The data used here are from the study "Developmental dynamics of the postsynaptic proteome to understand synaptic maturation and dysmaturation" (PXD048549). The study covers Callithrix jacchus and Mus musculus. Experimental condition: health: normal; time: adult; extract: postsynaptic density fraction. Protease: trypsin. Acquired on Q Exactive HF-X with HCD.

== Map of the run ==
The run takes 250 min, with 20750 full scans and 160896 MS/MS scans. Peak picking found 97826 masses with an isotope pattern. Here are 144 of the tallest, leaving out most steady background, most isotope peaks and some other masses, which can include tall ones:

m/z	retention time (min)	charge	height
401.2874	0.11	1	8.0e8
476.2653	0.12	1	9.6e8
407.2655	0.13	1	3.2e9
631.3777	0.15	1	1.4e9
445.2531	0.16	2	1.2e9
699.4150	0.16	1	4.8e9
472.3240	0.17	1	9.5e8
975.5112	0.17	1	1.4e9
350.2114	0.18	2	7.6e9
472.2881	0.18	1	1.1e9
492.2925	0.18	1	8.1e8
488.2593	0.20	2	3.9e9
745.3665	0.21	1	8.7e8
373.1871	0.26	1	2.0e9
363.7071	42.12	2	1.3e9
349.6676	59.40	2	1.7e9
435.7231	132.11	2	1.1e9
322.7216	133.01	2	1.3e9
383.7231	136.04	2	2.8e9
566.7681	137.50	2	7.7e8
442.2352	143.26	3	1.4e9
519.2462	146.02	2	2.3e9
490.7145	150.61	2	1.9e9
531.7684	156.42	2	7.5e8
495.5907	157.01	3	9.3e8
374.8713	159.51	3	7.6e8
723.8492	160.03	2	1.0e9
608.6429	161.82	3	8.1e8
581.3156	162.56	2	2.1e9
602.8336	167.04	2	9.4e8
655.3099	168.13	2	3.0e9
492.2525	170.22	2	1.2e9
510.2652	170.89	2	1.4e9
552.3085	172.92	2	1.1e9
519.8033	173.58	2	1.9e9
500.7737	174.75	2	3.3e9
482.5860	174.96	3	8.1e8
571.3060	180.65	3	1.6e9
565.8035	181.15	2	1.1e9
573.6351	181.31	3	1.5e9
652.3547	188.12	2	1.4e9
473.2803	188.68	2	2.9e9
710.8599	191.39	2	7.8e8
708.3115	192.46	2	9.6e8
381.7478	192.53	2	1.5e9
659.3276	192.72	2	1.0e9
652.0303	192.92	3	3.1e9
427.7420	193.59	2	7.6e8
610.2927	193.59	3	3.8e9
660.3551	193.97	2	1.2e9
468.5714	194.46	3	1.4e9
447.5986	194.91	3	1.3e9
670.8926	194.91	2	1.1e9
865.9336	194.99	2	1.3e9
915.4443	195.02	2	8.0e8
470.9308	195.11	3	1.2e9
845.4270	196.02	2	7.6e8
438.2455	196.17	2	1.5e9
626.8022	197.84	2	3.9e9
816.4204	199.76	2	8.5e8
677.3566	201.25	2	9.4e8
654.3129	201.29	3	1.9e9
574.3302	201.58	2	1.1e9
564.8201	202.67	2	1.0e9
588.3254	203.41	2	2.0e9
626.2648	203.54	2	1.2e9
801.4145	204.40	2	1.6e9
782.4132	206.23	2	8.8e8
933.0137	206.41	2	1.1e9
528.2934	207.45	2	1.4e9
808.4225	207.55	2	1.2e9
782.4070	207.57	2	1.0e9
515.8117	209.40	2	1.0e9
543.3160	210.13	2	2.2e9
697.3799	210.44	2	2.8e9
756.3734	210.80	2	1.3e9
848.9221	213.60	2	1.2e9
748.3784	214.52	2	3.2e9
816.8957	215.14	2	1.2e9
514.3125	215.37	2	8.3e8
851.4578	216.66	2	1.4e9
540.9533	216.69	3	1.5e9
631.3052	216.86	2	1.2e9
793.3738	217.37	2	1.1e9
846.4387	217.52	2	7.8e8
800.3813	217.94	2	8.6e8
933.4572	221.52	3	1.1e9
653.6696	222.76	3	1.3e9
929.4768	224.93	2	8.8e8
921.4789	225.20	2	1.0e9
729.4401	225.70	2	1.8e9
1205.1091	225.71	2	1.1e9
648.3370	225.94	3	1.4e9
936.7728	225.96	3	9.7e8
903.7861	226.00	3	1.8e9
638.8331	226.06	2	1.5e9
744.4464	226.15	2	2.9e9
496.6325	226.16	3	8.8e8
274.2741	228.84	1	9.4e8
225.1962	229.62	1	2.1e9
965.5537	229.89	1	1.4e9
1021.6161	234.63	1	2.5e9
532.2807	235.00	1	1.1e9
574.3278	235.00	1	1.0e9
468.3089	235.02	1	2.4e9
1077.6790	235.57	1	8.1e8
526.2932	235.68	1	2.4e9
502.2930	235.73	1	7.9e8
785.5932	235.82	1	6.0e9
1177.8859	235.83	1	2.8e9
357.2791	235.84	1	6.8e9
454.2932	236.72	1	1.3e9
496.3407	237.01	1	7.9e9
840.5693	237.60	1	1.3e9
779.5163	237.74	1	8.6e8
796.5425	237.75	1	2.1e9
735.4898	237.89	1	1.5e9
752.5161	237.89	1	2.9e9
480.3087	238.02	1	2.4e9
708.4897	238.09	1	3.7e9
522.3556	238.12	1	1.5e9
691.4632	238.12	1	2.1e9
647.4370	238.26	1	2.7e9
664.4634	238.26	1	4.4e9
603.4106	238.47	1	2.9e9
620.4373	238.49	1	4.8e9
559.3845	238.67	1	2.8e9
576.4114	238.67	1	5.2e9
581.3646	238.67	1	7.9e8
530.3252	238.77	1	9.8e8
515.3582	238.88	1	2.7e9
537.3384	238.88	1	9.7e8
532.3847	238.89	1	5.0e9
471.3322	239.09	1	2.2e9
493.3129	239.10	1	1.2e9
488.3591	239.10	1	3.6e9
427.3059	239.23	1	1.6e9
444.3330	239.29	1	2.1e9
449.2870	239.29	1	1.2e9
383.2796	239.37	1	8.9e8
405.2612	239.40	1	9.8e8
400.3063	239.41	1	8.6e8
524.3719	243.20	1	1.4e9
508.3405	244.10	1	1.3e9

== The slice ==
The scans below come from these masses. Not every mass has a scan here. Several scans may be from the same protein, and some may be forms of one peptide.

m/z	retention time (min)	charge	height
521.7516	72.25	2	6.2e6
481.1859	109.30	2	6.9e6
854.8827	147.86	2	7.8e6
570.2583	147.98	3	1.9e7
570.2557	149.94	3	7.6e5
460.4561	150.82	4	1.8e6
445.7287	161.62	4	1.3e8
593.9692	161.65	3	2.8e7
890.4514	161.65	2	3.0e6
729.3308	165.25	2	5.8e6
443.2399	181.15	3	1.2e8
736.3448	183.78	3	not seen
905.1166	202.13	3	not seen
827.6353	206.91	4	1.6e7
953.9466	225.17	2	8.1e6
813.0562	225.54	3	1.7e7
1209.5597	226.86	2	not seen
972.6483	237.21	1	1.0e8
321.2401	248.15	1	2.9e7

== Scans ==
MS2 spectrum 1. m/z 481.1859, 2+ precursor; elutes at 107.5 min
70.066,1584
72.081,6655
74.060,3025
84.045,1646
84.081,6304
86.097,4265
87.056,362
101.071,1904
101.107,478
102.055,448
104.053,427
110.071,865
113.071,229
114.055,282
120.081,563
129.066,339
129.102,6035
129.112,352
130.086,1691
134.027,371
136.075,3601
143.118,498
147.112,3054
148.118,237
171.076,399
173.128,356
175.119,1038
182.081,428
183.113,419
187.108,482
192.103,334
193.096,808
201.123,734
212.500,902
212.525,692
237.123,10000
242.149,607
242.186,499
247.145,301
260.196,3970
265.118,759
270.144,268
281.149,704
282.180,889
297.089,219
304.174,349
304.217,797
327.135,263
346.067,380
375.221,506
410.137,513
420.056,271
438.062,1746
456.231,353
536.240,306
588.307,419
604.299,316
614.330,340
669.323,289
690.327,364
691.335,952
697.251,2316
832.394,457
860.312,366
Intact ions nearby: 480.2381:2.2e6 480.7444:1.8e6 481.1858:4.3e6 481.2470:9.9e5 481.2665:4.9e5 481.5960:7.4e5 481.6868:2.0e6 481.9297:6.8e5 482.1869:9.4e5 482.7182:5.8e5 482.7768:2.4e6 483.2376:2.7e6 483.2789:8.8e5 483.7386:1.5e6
Explained peaks: 74.060 is a1, 84.081 is Imm-K-NH3, 86.097 is Imm-L/I, 101.107 is Imm-K, 129.102 is y1-H2O, 130.086 is y1-NH3, 136.075 is Imm-Y, 147.112 is y1, 148.118 is y1 isotope, 237.123 is a2, 242.186 is y2-H2O, 260.196 is y2, 265.118 is b2, 375.221 is y3, 438.062 is int(C[Carboxymethyl]C[Carboxymethyl]D), 536.240 is y4, 697.251 is y5, 860.312 is y6
Proposed peptide: TYC[Carboxymethyl]C[Carboxymethyl]DLK
Chance of being right: 0.99
Other contenders: none

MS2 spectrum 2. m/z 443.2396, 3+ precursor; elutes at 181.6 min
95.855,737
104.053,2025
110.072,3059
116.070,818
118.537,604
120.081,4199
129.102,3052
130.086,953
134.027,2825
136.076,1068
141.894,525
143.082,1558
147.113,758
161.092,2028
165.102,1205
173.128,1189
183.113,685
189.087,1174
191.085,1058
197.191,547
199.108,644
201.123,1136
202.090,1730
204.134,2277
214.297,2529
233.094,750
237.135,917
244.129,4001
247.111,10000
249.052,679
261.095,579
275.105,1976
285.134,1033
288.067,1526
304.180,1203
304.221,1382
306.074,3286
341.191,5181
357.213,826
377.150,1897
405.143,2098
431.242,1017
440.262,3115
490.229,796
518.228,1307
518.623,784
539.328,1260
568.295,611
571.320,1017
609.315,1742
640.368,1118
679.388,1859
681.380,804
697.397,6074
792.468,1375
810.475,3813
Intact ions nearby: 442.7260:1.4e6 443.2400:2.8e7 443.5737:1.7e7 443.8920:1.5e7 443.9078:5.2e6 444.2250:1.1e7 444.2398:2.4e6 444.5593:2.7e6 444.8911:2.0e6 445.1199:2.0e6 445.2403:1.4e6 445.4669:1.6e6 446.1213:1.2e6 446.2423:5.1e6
Explained peaks: 110.072 is Imm-H, 129.102 is y1-H2O, 130.086 is y1-NH3, 147.113 is y1, 173.128 is int(TV-CO), 183.113 is int(TV-H2O), 201.123 is int(TV), 204.134 is y2, 237.135 is int(VH), 244.129 is int(SGV), 247.111 is a2, 249.052 is int(C[Carboxymethyl]S), 275.105 is b2, 288.067 is int(C[Carboxymethyl]SG-H2O), 306.074 is int(C[Carboxymethyl]SG), 341.191 is y3, 357.213 is int(SGVL), 405.143 is int(C[Carboxymethyl]SGV), 440.262 is y4, 490.229 is a5, 518.228 is b5, 539.328 is y5, 640.368 is y6, 679.388 is y7-H2O, 697.397 is y7, 792.468 is y8-H2O, 810.475 is y8
Proposed peptide: LC[Carboxymethyl]SGVLGTVVHGK
Chance of being right: 0.99
Other contenders: none

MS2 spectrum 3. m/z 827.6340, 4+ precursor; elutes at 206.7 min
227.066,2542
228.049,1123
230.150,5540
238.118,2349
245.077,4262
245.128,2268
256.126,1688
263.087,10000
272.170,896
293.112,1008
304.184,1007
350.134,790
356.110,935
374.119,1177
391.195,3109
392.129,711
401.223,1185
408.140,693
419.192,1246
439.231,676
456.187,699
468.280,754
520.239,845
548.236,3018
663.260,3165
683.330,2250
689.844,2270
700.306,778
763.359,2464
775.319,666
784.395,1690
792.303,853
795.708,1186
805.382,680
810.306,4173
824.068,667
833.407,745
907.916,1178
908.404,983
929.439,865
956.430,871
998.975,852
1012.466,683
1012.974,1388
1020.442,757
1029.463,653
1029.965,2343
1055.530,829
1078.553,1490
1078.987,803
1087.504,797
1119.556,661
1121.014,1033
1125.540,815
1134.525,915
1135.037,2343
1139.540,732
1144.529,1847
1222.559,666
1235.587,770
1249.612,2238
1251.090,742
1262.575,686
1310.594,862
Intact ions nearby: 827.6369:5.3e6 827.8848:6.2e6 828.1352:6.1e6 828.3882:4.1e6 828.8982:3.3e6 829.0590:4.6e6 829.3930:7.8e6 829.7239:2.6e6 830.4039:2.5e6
Explained peaks: 230.150 is b2, 245.077 is y2-H2O, 263.087 is y2, 350.134 is int(GYE), 374.119 is y3-H2O, 392.129 is y3, 408.140 is int(YED), 419.192 is int(PTGY), 456.187 is int(PWGD), 548.236 is int(PTGYE), 663.260 is int(PTGYED), 700.306 is int(PFPWGD), 763.359 is b20 3+, 792.303 is y7-H2O, 795.708 is b21 3+, 810.306 is y7, 833.407 is b22 3+, 929.439 is b8, 1020.442 is y9, 1029.463 is b18-NH3 2+, 1078.987 is b19-NH3 2+, 1087.504 is b19 2+, 1144.529 is b20 2+, 1249.612 is b22 2+
Proposed peptide: TKPFPWGDGNHTLFHN[Deamidated]SHVNPLPTGYEDE
Chance of being right: 0.35
Other contenders: TKPFPWGDGN[Deamidated]HTLFHNSHVNPLPTGYEDE, 0.35; TKPFPWGDGNHTLFHNSHVN[Deamidated]PLPTGYEDE, 0.10
Too few site-determining ions to place the modification firmly.

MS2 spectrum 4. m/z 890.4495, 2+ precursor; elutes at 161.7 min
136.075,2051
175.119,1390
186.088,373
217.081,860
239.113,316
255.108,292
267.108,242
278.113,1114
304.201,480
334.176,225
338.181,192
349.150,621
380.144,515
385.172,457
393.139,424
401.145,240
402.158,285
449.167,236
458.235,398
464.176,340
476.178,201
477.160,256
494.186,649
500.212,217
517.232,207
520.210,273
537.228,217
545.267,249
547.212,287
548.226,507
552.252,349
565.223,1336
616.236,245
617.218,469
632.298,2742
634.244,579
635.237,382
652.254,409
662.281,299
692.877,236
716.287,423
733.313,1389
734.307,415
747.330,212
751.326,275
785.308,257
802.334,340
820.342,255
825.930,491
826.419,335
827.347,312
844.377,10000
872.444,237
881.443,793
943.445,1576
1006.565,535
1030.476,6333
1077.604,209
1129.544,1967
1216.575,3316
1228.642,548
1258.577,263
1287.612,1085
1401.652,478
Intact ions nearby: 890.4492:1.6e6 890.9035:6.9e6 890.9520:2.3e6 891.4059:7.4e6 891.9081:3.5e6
Explained peaks: 136.075 is Imm-Y, 175.119 is y1, 239.113 is a2, 267.108 is b2, 552.252 is b4, 692.877 is y11 2+, 825.930 is y13 2+, 881.443 is p-H2O 2+, 1228.642 is y10, 1258.577 is b10
Proposed peptide: EHERPEFVAYPHLR
Chance of being right: 0.90
Other contenders: none
Looks chimeric with: TDYNASVSVPDSSGPER (2+, m/z 890.91): 217.081 is b2, 380.144 is b3, 458.235 is y4, 494.186 is b4, 545.267 is y5, 565.223 is b5, 632.298 is y6, 652.254 is b6, 747.330 is y7, 751.326 is b7, 844.377 is y8, 943.445 is y9, 1030.476 is y10, 1129.544 is y11, 1216.575 is y12, 1287.612 is y13, 1401.652 is y14

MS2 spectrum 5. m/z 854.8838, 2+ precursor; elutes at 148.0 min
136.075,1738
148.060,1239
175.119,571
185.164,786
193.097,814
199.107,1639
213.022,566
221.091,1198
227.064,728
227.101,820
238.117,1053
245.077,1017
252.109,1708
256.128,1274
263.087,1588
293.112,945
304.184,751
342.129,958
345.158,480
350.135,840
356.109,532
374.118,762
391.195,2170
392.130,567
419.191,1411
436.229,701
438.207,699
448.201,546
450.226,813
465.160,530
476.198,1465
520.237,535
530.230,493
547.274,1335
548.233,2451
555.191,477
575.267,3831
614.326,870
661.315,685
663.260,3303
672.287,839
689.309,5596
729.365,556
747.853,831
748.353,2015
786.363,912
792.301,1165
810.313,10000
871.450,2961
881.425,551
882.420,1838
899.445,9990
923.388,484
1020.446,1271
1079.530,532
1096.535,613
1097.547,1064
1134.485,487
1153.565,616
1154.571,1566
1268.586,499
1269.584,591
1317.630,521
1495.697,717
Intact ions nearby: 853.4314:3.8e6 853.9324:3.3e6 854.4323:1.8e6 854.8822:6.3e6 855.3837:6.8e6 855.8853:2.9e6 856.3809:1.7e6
Explained peaks: 136.075 is Imm-Y, 148.060 is y1, 193.097 is int(GY-CO), 199.107 is int(PT), 221.091 is int(GY), 238.117 is int(PTG-H2O), 245.077 is y2-H2O, 252.109 is b2, 256.128 is int(PTG), 263.087 is y2, 293.112 is int(YE), 350.135 is int(GYE), 374.118 is y3-H2O, 392.130 is y3, 419.191 is int(PTGY), 438.207 is int(NSHV), 448.201 is a4, 450.226 is b8 2+, 465.160 is int(GYED), 476.198 is b4, 547.274 is a5, 548.233 is int(PTGYE), 555.191 is y4, 575.267 is b5, 661.315 is a6, 663.260 is int(PTGYED), 672.287 is b6-NH3, 689.309 is b6, 786.363 is b7, 792.301 is y7-H2O, 810.313 is y7, 871.450 is a8, 882.420 is b8-NH3, 899.445 is b8, 923.388 is y8, 1020.446 is y9, 1079.530 is b10-H2O, 1097.547 is b10, 1134.485 is y10, 1154.571 is b11, 1317.630 is b12
Proposed peptide: HNSHVNPLPTGYEDE
Chance of being right: 0.99
Other contenders: none

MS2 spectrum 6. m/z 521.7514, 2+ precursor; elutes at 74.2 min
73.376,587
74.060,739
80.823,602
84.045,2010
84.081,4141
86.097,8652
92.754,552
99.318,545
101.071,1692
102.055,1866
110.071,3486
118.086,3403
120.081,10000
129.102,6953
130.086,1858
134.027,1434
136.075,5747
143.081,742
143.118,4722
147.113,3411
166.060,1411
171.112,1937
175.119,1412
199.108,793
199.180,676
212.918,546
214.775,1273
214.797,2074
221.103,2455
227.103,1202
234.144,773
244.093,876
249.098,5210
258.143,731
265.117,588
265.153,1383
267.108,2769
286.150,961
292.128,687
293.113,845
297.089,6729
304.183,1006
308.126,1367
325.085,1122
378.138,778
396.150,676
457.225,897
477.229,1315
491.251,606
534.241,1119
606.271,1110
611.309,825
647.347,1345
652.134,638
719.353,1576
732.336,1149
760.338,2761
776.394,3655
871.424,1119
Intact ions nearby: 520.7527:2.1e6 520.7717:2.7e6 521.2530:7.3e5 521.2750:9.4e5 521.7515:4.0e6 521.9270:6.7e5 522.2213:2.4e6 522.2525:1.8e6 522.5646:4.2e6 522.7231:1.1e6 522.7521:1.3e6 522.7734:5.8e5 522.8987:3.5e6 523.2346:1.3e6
Against scan 4, the neutral mass is about 737.40 Da lighter. The peaks in common include that scan's b2. Moved by the same mass, divided by the ion's charge: that scan's y10 to 491.251 (y4 here), y13 2+ to 457.225 (y7 2+ here).
Explained peaks: 84.045 is Imm-E-H2O, 102.055 is a1, 110.071 is Imm-H, 118.086 is y1, 120.081 is Imm-F, 249.098 is b2-H2O, 265.153 is y2, 267.108 is b2, 378.138 is b3-H2O, 396.150 is b3, 457.225 is y7 2+, 491.251 is y4, 534.241 is b4-H2O, 647.347 is y5, 760.338 is b6-H2O, 776.394 is y6
Proposed peptide: EHERPEFV
Chance of being right: 0.99
Other contenders: none

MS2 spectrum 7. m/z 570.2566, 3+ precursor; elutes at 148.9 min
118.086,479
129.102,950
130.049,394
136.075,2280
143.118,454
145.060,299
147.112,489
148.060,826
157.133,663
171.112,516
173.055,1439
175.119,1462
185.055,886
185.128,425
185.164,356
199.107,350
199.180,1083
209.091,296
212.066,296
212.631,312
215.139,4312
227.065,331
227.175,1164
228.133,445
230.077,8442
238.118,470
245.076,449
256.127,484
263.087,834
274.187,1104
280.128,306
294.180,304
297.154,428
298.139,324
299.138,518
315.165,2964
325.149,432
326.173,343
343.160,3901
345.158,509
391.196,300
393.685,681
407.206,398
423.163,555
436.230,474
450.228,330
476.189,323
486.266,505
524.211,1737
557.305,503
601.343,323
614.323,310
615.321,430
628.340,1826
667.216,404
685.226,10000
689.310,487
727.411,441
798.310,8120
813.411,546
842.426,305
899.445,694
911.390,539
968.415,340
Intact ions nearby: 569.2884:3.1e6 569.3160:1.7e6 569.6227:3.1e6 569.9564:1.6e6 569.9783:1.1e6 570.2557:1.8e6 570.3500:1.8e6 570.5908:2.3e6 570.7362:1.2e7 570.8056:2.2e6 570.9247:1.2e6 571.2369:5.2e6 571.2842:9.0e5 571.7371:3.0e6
Same neutral mass as scan 5, in a different charge state. Shared peaks include that scan's b6, b8, b8 2+, y1 and y2.
Explained peaks: 130.049 is y1-H2O, 136.075 is Imm-Y, 148.060 is y1, 245.076 is y2-H2O, 263.087 is y2, 345.158 is b6 2+, 393.685 is b7 2+, 450.228 is b8 2+, 689.310 is b6, 899.445 is b8
Proposed peptide: HNSHVNPLPTGYEDE
Chance of being right: 0.70
Other contenders: none

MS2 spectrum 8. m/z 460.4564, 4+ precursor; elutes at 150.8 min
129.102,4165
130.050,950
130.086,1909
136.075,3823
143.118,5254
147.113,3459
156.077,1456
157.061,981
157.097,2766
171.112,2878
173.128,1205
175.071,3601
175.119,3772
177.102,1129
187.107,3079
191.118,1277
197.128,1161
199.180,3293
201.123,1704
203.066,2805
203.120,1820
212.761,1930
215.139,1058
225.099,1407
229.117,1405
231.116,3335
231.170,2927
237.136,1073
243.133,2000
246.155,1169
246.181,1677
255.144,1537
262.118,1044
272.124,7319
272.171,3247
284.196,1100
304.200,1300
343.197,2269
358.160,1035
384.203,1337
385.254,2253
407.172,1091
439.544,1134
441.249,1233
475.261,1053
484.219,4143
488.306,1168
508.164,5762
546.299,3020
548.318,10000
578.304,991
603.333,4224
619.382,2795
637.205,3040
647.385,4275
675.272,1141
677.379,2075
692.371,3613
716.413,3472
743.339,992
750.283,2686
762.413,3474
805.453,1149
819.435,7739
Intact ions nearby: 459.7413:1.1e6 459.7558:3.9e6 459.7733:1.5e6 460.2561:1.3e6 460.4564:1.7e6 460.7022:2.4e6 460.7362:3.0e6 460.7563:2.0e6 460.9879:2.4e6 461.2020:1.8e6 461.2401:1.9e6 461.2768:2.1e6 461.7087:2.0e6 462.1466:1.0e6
Explained peaks: none
Proposed peptide: unknown
Several fragments fit a peptide of similar m/z: VGDVYIPR (2+, m/z 459.76): 157.097 is b2, 175.119 is y1, 272.124 is b3, 272.171 is y2, 385.254 is y3, 548.318 is y4, 647.385 is y5, 762.413 is y6, 819.435 is y7

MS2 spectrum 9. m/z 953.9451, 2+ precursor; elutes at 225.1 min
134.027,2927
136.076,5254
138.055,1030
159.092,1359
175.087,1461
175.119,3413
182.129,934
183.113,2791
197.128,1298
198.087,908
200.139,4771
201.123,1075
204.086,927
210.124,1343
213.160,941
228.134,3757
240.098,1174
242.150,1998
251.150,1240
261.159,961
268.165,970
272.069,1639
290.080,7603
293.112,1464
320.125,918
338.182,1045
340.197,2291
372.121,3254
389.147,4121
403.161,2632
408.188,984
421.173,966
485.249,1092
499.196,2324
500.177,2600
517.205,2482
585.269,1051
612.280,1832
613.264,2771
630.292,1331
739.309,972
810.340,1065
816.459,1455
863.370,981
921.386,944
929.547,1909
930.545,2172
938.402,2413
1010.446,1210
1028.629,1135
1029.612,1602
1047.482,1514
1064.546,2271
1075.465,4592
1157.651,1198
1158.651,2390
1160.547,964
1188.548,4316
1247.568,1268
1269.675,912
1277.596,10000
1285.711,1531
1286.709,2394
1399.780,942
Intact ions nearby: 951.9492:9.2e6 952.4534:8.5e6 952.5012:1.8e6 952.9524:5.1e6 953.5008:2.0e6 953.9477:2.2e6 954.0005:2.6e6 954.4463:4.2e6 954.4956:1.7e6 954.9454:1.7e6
Explained peaks: 136.076 is Imm-Y, 200.139 is a2, 210.124 is b2-H2O, 228.134 is b2, 268.165 is int(LPG), 340.197 is y3, 372.121 is b3-NH3, 389.147 is b3, 403.161 is int(C[Carboxymethyl]QL), 499.196 is b4-H2O, 500.177 is b4-NH3, 517.205 is b4, 612.280 is b5-H2O, 613.264 is b5-NH3, 630.292 is b5, 739.309 is int(PGLFC[Carboxymethyl]Y), 863.370 is y7, 1010.446 is y8, 1277.596 is y11
Proposed peptide: QVC[Carboxymethyl]QLPGLFC[Carboxymethyl]YAQHIA
Chance of being right: 0.90
Other contenders: none

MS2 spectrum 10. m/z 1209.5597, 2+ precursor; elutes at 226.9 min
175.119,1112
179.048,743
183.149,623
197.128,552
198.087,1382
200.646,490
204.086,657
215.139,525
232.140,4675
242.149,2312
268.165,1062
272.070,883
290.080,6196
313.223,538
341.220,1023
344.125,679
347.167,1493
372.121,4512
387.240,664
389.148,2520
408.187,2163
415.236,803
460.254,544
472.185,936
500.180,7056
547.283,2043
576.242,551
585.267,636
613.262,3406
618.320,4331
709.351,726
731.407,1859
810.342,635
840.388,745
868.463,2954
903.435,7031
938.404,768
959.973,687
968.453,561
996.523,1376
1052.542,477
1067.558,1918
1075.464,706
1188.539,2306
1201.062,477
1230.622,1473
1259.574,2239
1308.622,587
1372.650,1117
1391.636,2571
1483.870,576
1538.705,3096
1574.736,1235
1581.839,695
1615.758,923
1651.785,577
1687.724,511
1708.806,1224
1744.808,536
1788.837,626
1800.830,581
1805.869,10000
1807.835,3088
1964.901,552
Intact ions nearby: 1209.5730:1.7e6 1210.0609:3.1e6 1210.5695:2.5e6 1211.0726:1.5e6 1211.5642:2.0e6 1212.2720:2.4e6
Explained peaks: 175.119 is y1, 232.140 is y2, 242.149 is int(QL), 268.165 is int(LPG), 290.080 is int(C[Carboxymethyl]Q), 344.125 is a3, 347.167 is y3, 372.121 is b3, 389.148 is int(VC[Carboxymethyl]Q), 415.236 is int(PGLF), 460.254 is y4, 472.185 is a4, 500.180 is b4, 547.283 is y5, 585.267 is a5, 613.262 is b5, 618.320 is y6, 731.407 is y7, 868.463 is y8, 903.435 is y16 2+, 959.973 is y17 2+, 996.523 is y9, 1067.558 is y10, 1230.622 is y11, 1391.636 is y12, 1538.705 is y13, 1651.785 is y14, 1687.724 is b14, 1708.806 is y15, 1788.837 is y16-NH3, 1805.869 is y16
Proposed peptide: [Gln->pyro-Glu]-QVC[Carboxymethyl]QLPGLFC[Carboxymethyl]YAQHIASIDGR
Chance of being right: 0.99
Other contenders: none

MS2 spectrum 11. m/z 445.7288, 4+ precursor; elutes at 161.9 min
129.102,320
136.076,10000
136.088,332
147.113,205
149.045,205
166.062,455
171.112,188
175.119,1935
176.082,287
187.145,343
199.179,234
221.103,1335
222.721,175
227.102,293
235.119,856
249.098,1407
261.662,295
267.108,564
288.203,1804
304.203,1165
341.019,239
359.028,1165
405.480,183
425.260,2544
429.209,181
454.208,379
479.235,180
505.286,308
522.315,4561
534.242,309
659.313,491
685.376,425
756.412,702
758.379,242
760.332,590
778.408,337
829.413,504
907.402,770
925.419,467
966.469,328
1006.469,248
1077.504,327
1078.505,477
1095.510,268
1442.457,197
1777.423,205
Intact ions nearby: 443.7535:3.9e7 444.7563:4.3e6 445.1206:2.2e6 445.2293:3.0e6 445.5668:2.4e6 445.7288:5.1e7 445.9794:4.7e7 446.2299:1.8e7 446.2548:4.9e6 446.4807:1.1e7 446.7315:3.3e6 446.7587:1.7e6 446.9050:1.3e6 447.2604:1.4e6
Explained peaks: 136.076 is Imm-Y, 171.112 is int(VA), 175.119 is y1, 227.102 is int(PE), 235.119 is int(PH), 249.098 is b2-H2O, 261.662 is y4 2+, 267.108 is b2, 288.203 is y2, 425.260 is y3, 454.208 is b7-H2O 2+, 505.286 is y4-NH3, 522.315 is y4, 534.242 is b4-H2O, 685.376 is y5, 756.412 is y6, 760.332 is b6-H2O, 907.402 is b7-H2O, 925.419 is b7, 1006.469 is b8-H2O, 1077.504 is b9-H2O, 1078.505 is b9-NH3, 1095.510 is b9
Proposed peptide: EHERPEFVAYPHLR
Chance of being right: 0.99
Other contenders: none

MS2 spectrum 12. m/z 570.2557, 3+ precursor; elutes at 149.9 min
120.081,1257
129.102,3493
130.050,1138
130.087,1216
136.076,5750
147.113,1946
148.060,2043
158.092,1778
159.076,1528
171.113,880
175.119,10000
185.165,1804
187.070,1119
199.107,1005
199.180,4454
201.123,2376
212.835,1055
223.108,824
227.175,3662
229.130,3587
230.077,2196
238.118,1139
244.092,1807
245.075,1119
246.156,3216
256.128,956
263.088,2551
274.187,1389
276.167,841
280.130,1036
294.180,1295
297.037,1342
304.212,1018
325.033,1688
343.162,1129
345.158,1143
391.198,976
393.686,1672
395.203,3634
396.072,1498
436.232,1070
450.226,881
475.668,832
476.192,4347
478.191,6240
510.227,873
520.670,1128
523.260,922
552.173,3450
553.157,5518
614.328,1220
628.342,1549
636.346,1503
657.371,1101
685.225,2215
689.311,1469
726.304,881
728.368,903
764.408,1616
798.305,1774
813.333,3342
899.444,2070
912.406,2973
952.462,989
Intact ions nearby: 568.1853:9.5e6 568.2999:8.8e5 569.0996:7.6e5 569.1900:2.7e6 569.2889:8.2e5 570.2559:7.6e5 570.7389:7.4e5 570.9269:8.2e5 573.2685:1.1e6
Same neutral mass as scan 5, at another charge, but 2 min later. Recurring here: scan 5's b4, b6, b8, b8 2+, y1 and y2.
Explained peaks: 130.050 is y1-H2O, 136.076 is Imm-Y, 148.060 is y1, 245.075 is y2-H2O, 263.088 is y2, 345.158 is b6 2+, 393.686 is b7 2+, 450.226 is b8 2+, 476.192 is b4, 689.311 is b6, 899.444 is b8
Proposed peptide: HNSHVNPLPTGYEDE
Chance of being right: 0.85
Other contenders: none

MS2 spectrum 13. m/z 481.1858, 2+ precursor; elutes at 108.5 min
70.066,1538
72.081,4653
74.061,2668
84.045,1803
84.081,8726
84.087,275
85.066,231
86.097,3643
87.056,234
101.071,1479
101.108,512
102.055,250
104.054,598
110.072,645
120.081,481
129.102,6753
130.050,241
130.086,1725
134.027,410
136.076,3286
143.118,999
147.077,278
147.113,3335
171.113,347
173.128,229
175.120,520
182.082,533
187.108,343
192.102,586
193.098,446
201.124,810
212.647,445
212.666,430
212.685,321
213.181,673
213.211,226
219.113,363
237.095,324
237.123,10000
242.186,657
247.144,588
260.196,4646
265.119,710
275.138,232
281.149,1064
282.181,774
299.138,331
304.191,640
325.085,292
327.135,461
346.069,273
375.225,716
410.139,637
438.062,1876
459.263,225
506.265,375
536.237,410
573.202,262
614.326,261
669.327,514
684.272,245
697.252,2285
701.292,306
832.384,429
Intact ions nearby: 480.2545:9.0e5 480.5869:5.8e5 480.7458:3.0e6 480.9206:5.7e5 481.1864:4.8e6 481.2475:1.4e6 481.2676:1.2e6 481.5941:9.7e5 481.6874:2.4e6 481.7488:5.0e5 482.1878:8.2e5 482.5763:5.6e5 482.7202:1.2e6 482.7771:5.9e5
Same precursor as scan 1. Shared peaks include scan 1's b2, y1, y2, y3, y4 and y5.
Explained peaks: 74.061 is a1, 84.081 is Imm-K-NH3, 86.097 is Imm-L/I, 101.108 is Imm-K, 129.102 is y1-H2O, 130.086 is y1-NH3, 136.076 is Imm-Y, 147.113 is y1, 237.123 is a2, 242.186 is y2-H2O, 260.196 is y2, 265.119 is b2, 325.085 is int(YC[Carboxymethyl]), 375.225 is y3, 438.062 is int(C[Carboxymethyl]C[Carboxymethyl]D), 536.237 is y4, 697.252 is y5
Proposed peptide: TYC[Carboxymethyl]C[Carboxymethyl]DLK
Chance of being right: 0.99
Other contenders: none
Looks chimeric with: KYYMDLK (2+, m/z 480.75): 506.265 is y4, 669.327 is y5, 701.292 is b5, 832.384 is y6

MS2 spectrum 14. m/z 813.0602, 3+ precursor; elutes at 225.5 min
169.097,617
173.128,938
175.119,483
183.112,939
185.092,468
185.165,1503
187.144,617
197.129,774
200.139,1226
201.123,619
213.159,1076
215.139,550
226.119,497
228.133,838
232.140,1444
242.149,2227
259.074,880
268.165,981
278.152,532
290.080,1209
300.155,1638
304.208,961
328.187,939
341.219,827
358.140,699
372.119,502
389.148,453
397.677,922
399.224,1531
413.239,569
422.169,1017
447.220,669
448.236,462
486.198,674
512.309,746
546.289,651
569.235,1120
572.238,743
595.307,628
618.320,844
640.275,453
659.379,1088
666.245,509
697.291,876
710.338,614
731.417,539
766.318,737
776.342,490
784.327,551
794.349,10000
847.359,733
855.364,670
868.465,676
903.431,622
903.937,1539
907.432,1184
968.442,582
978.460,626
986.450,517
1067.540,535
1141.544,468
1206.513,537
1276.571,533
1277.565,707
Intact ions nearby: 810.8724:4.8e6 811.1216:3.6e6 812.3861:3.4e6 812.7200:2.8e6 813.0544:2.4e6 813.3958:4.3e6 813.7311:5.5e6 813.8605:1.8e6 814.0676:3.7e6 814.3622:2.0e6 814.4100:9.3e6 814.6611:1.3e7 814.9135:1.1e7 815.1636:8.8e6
Explained peaks: 175.119 is y1, 200.139 is a2, 228.133 is b2, 232.140 is y2, 372.119 is b3-NH3, 389.148 is b3, 618.320 is y6, 868.465 is y8, 903.431 is y16 2+, 903.937 is y16 2+ isotope
Proposed peptide: QVC[Carboxymethyl]QLPGLFC[Carboxymethyl]YAQHIASIDGR with an M+2 precursor
Chance of being right: 0.90
Other contenders: none

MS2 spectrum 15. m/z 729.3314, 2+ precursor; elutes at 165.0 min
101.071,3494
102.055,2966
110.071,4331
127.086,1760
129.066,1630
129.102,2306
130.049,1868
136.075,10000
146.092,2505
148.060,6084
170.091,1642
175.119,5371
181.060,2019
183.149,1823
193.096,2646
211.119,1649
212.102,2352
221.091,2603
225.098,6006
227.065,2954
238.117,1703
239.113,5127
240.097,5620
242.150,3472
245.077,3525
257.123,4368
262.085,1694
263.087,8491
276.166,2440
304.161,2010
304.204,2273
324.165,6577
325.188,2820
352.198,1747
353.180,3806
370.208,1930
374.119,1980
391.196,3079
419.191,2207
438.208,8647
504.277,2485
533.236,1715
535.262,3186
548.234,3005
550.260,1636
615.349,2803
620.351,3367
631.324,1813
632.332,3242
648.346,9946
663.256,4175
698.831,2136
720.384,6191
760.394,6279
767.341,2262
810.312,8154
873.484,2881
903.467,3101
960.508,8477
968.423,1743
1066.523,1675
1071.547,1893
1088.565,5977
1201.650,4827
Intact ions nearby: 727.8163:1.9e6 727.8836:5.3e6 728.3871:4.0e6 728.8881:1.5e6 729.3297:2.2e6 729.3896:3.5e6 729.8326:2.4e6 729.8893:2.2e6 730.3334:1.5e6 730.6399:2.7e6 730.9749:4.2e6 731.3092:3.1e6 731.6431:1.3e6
Against scan 12, the neutral mass is about 251.10 Da lighter. The peaks in common include scan 12's y1 and y2. Moved by the same mass: scan 12's b4 to 225.098 (b2 here), b6 to 438.208 (b4 here), b8 to 648.346 (b6 here).
Explained peaks: 102.055 is Imm-E, 110.071 is Imm-H, 130.049 is y1-H2O, 136.075 is Imm-Y, 148.060 is y1, 225.098 is b2, 245.077 is y2-H2O, 263.087 is y2, 324.165 is b3, 325.188 is int(NPL), 374.119 is y3-H2O, 419.191 is int(PTGY), 438.208 is b4, 535.262 is b5, 548.234 is int(PTGYE), 620.351 is a6, 631.324 is b6-NH3, 648.346 is b6, 663.256 is int(PTGYED), 810.312 is y7, 903.467 is b9, 1066.523 is b10
Proposed peptide: SHVNPLPTGYEDE
Chance of being right: 0.99
Other contenders: none

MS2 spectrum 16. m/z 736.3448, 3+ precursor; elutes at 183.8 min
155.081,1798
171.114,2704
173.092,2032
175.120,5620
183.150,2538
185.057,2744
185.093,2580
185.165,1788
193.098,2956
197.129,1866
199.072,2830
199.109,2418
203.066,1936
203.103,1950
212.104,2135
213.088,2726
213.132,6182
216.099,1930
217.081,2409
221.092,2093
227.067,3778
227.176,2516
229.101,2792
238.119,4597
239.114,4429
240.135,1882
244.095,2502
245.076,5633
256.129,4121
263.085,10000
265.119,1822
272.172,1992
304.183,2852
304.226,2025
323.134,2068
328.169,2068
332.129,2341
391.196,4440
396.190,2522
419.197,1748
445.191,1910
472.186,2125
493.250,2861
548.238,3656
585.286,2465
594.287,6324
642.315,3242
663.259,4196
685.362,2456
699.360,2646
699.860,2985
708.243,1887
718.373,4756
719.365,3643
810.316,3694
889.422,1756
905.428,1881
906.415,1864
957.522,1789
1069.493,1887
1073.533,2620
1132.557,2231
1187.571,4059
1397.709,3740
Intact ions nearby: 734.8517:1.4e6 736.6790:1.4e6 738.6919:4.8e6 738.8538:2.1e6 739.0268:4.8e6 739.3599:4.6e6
Compared with scan 5, this peptide measures about 498.26 Da heavier. Shared peaks include scan 5's y2 and y7. Moved by the same mass, divided by the ion's charge: that scan's b5 to 1073.533 (b9 here), b6 to 1187.571 (b10 here), b8 to 1397.709 (b12 here), b8 2+ to 699.360 (b12 2+ here).
Explained peaks: 238.119 is int(PTG-H2O), 239.114 is b2, 245.076 is y2-H2O, 256.129 is int(PTG), 263.085 is y2, 419.197 is b7 2+, 548.238 is int(PTGYE), 585.286 is b10-H2O 2+, 594.287 is b10 2+, 663.259 is int(PTGYED), 699.360 is b12 2+, 699.860 is b12 2+ isotope, 810.316 is y7, 1073.533 is b9, 1187.571 is b10, 1397.709 is b12
Proposed peptide: HTLFHNSHVNPLPTGYEDE
Chance of being right: 0.90
Other contenders: none

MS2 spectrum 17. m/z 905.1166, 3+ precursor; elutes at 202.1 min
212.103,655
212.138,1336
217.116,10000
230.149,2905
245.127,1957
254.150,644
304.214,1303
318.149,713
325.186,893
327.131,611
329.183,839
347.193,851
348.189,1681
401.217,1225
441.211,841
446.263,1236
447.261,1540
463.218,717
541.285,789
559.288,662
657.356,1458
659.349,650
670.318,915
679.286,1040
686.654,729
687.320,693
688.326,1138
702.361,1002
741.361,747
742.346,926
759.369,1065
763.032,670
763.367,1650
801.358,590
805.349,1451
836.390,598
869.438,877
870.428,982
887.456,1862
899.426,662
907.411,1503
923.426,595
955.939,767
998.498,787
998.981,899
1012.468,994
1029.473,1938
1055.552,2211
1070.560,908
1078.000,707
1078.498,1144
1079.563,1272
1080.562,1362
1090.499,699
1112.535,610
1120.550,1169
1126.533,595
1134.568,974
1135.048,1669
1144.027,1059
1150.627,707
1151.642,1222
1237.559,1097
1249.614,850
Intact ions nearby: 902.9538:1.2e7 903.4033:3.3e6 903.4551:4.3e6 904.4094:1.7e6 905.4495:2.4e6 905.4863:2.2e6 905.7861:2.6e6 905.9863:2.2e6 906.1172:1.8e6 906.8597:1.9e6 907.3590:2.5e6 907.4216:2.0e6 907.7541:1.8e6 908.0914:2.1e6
Explained peaks: 212.138 is b2-H2O, 217.116 is y2, 230.149 is b2, 325.186 is int(NPL), 541.285 is y5, 899.426 is p-NH3 3+, 1078.000 is b19-H2O 2+, 1078.498 is b19-NH3 2+, 1120.550 is y20 2+, 1135.048 is b20-H2O 2+, 1144.027 is b20 2+, 1237.559 is b11
Proposed peptide: TKPFPWGDGNHTLFHNSHVNPLPT
Chance of being right: 0.60
Other contenders: none

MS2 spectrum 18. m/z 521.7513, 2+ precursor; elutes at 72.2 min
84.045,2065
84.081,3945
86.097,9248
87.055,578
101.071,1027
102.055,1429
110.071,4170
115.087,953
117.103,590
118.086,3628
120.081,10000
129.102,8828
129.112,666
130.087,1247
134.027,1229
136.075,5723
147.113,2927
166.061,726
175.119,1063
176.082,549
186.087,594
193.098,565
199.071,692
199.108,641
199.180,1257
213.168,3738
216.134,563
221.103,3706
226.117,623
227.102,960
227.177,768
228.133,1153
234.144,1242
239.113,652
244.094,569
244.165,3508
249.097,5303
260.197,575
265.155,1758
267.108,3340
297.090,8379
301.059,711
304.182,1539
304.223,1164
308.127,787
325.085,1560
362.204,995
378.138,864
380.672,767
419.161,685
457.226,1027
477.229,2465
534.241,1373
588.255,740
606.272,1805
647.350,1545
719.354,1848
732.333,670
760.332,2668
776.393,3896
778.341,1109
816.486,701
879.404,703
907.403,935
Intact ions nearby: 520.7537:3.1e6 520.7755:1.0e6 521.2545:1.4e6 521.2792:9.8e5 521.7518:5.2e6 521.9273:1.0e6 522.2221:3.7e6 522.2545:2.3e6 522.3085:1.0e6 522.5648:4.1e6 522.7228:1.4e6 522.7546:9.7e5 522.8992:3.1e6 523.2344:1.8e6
Same precursor as scan 6, but 2 min earlier. Recurring here: scan 6's b2, y1, y2, y5, y6 and y7 2+.
Explained peaks: 84.045 is Imm-E-H2O, 102.055 is a1, 110.071 is Imm-H, 118.086 is y1, 120.081 is Imm-F, 129.112 is Imm-R, 239.113 is a2, 249.097 is b2-H2O, 265.155 is y2, 267.108 is b2, 378.138 is b3-H2O, 380.672 is b6-H2O 2+, 457.226 is y7 2+, 534.241 is b4-H2O, 647.350 is y5, 760.332 is b6-H2O, 776.393 is y6, 778.341 is b6, 907.403 is b7-H2O
Proposed peptide: EHERPEFV
Chance of being right: 0.98
Other contenders: none

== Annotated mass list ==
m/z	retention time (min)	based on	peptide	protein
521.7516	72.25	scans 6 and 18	EHERPEFV	COX6A1
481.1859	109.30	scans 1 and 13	TYC[Carboxymethyl]C[Carboxymethyl]DLK	MTCH2
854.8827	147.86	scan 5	HNSHVNPLPTGYEDE	COX6A1
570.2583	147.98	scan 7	HNSHVNPLPTGYEDE (uncertain)	COX6A1, if the peptide is right
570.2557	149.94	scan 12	HNSHVNPLPTGYEDE	COX6A1
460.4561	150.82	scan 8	no label	-
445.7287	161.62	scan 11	EHERPEFVAYPHLR	COX6A1
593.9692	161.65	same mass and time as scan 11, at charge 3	EHERPEFVAYPHLR	COX6A1
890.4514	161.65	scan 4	EHERPEFVAYPHLR	COX6A1
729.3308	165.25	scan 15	SHVNPLPTGYEDE	COX6A1
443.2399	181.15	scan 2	LC[Carboxymethyl]SGVLGTVVHGK	MTCH2
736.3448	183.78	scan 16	HTLFHNSHVNPLPTGYEDE	COX6A1
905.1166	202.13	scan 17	TKPFPWGDGNHTLFHNSHVNPLPT (uncertain)	COX6A1, if the peptide is right
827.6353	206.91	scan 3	TKPFPWGDGNHTLFHN[Deamidated]SHVNPLPTGYEDE (only a guess)	COX6A1, if the peptide is right
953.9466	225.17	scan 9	QVC[Carboxymethyl]QLPGLFC[Carboxymethyl]YAQHIA	MTCH2
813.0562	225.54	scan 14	QVC[Carboxymethyl]QLPGLFC[Carboxymethyl]YAQHIASIDGR with an M+2 precursor	MTCH2
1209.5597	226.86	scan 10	[Gln->pyro-Glu]-QVC[Carboxymethyl]QLPGLFC[Carboxymethyl]YAQHIASIDGR	MTCH2
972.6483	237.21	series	likely a PEG-type polymer or detergent, one of a series with steps of C2H4O	-
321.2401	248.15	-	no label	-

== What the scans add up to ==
- Scans 1, 2, 9, 10, 13 and 14: 4 peptides of Mitochondrial carrier homolog 2 (MTCH2, F6VE72). These scans cover residues 47-67, 78-90 and 294-300 of its 303 residues.
- Scans 4, 5, 6, 11, 12, 15, 16 and 18: 5 peptides of Cytochrome c oxidase subunit (COX6A1, F7I4Z3). These scans cover residues 64-77 and 90-108 of its 108 residues. Scans 3, 7 and 17 may belong here too.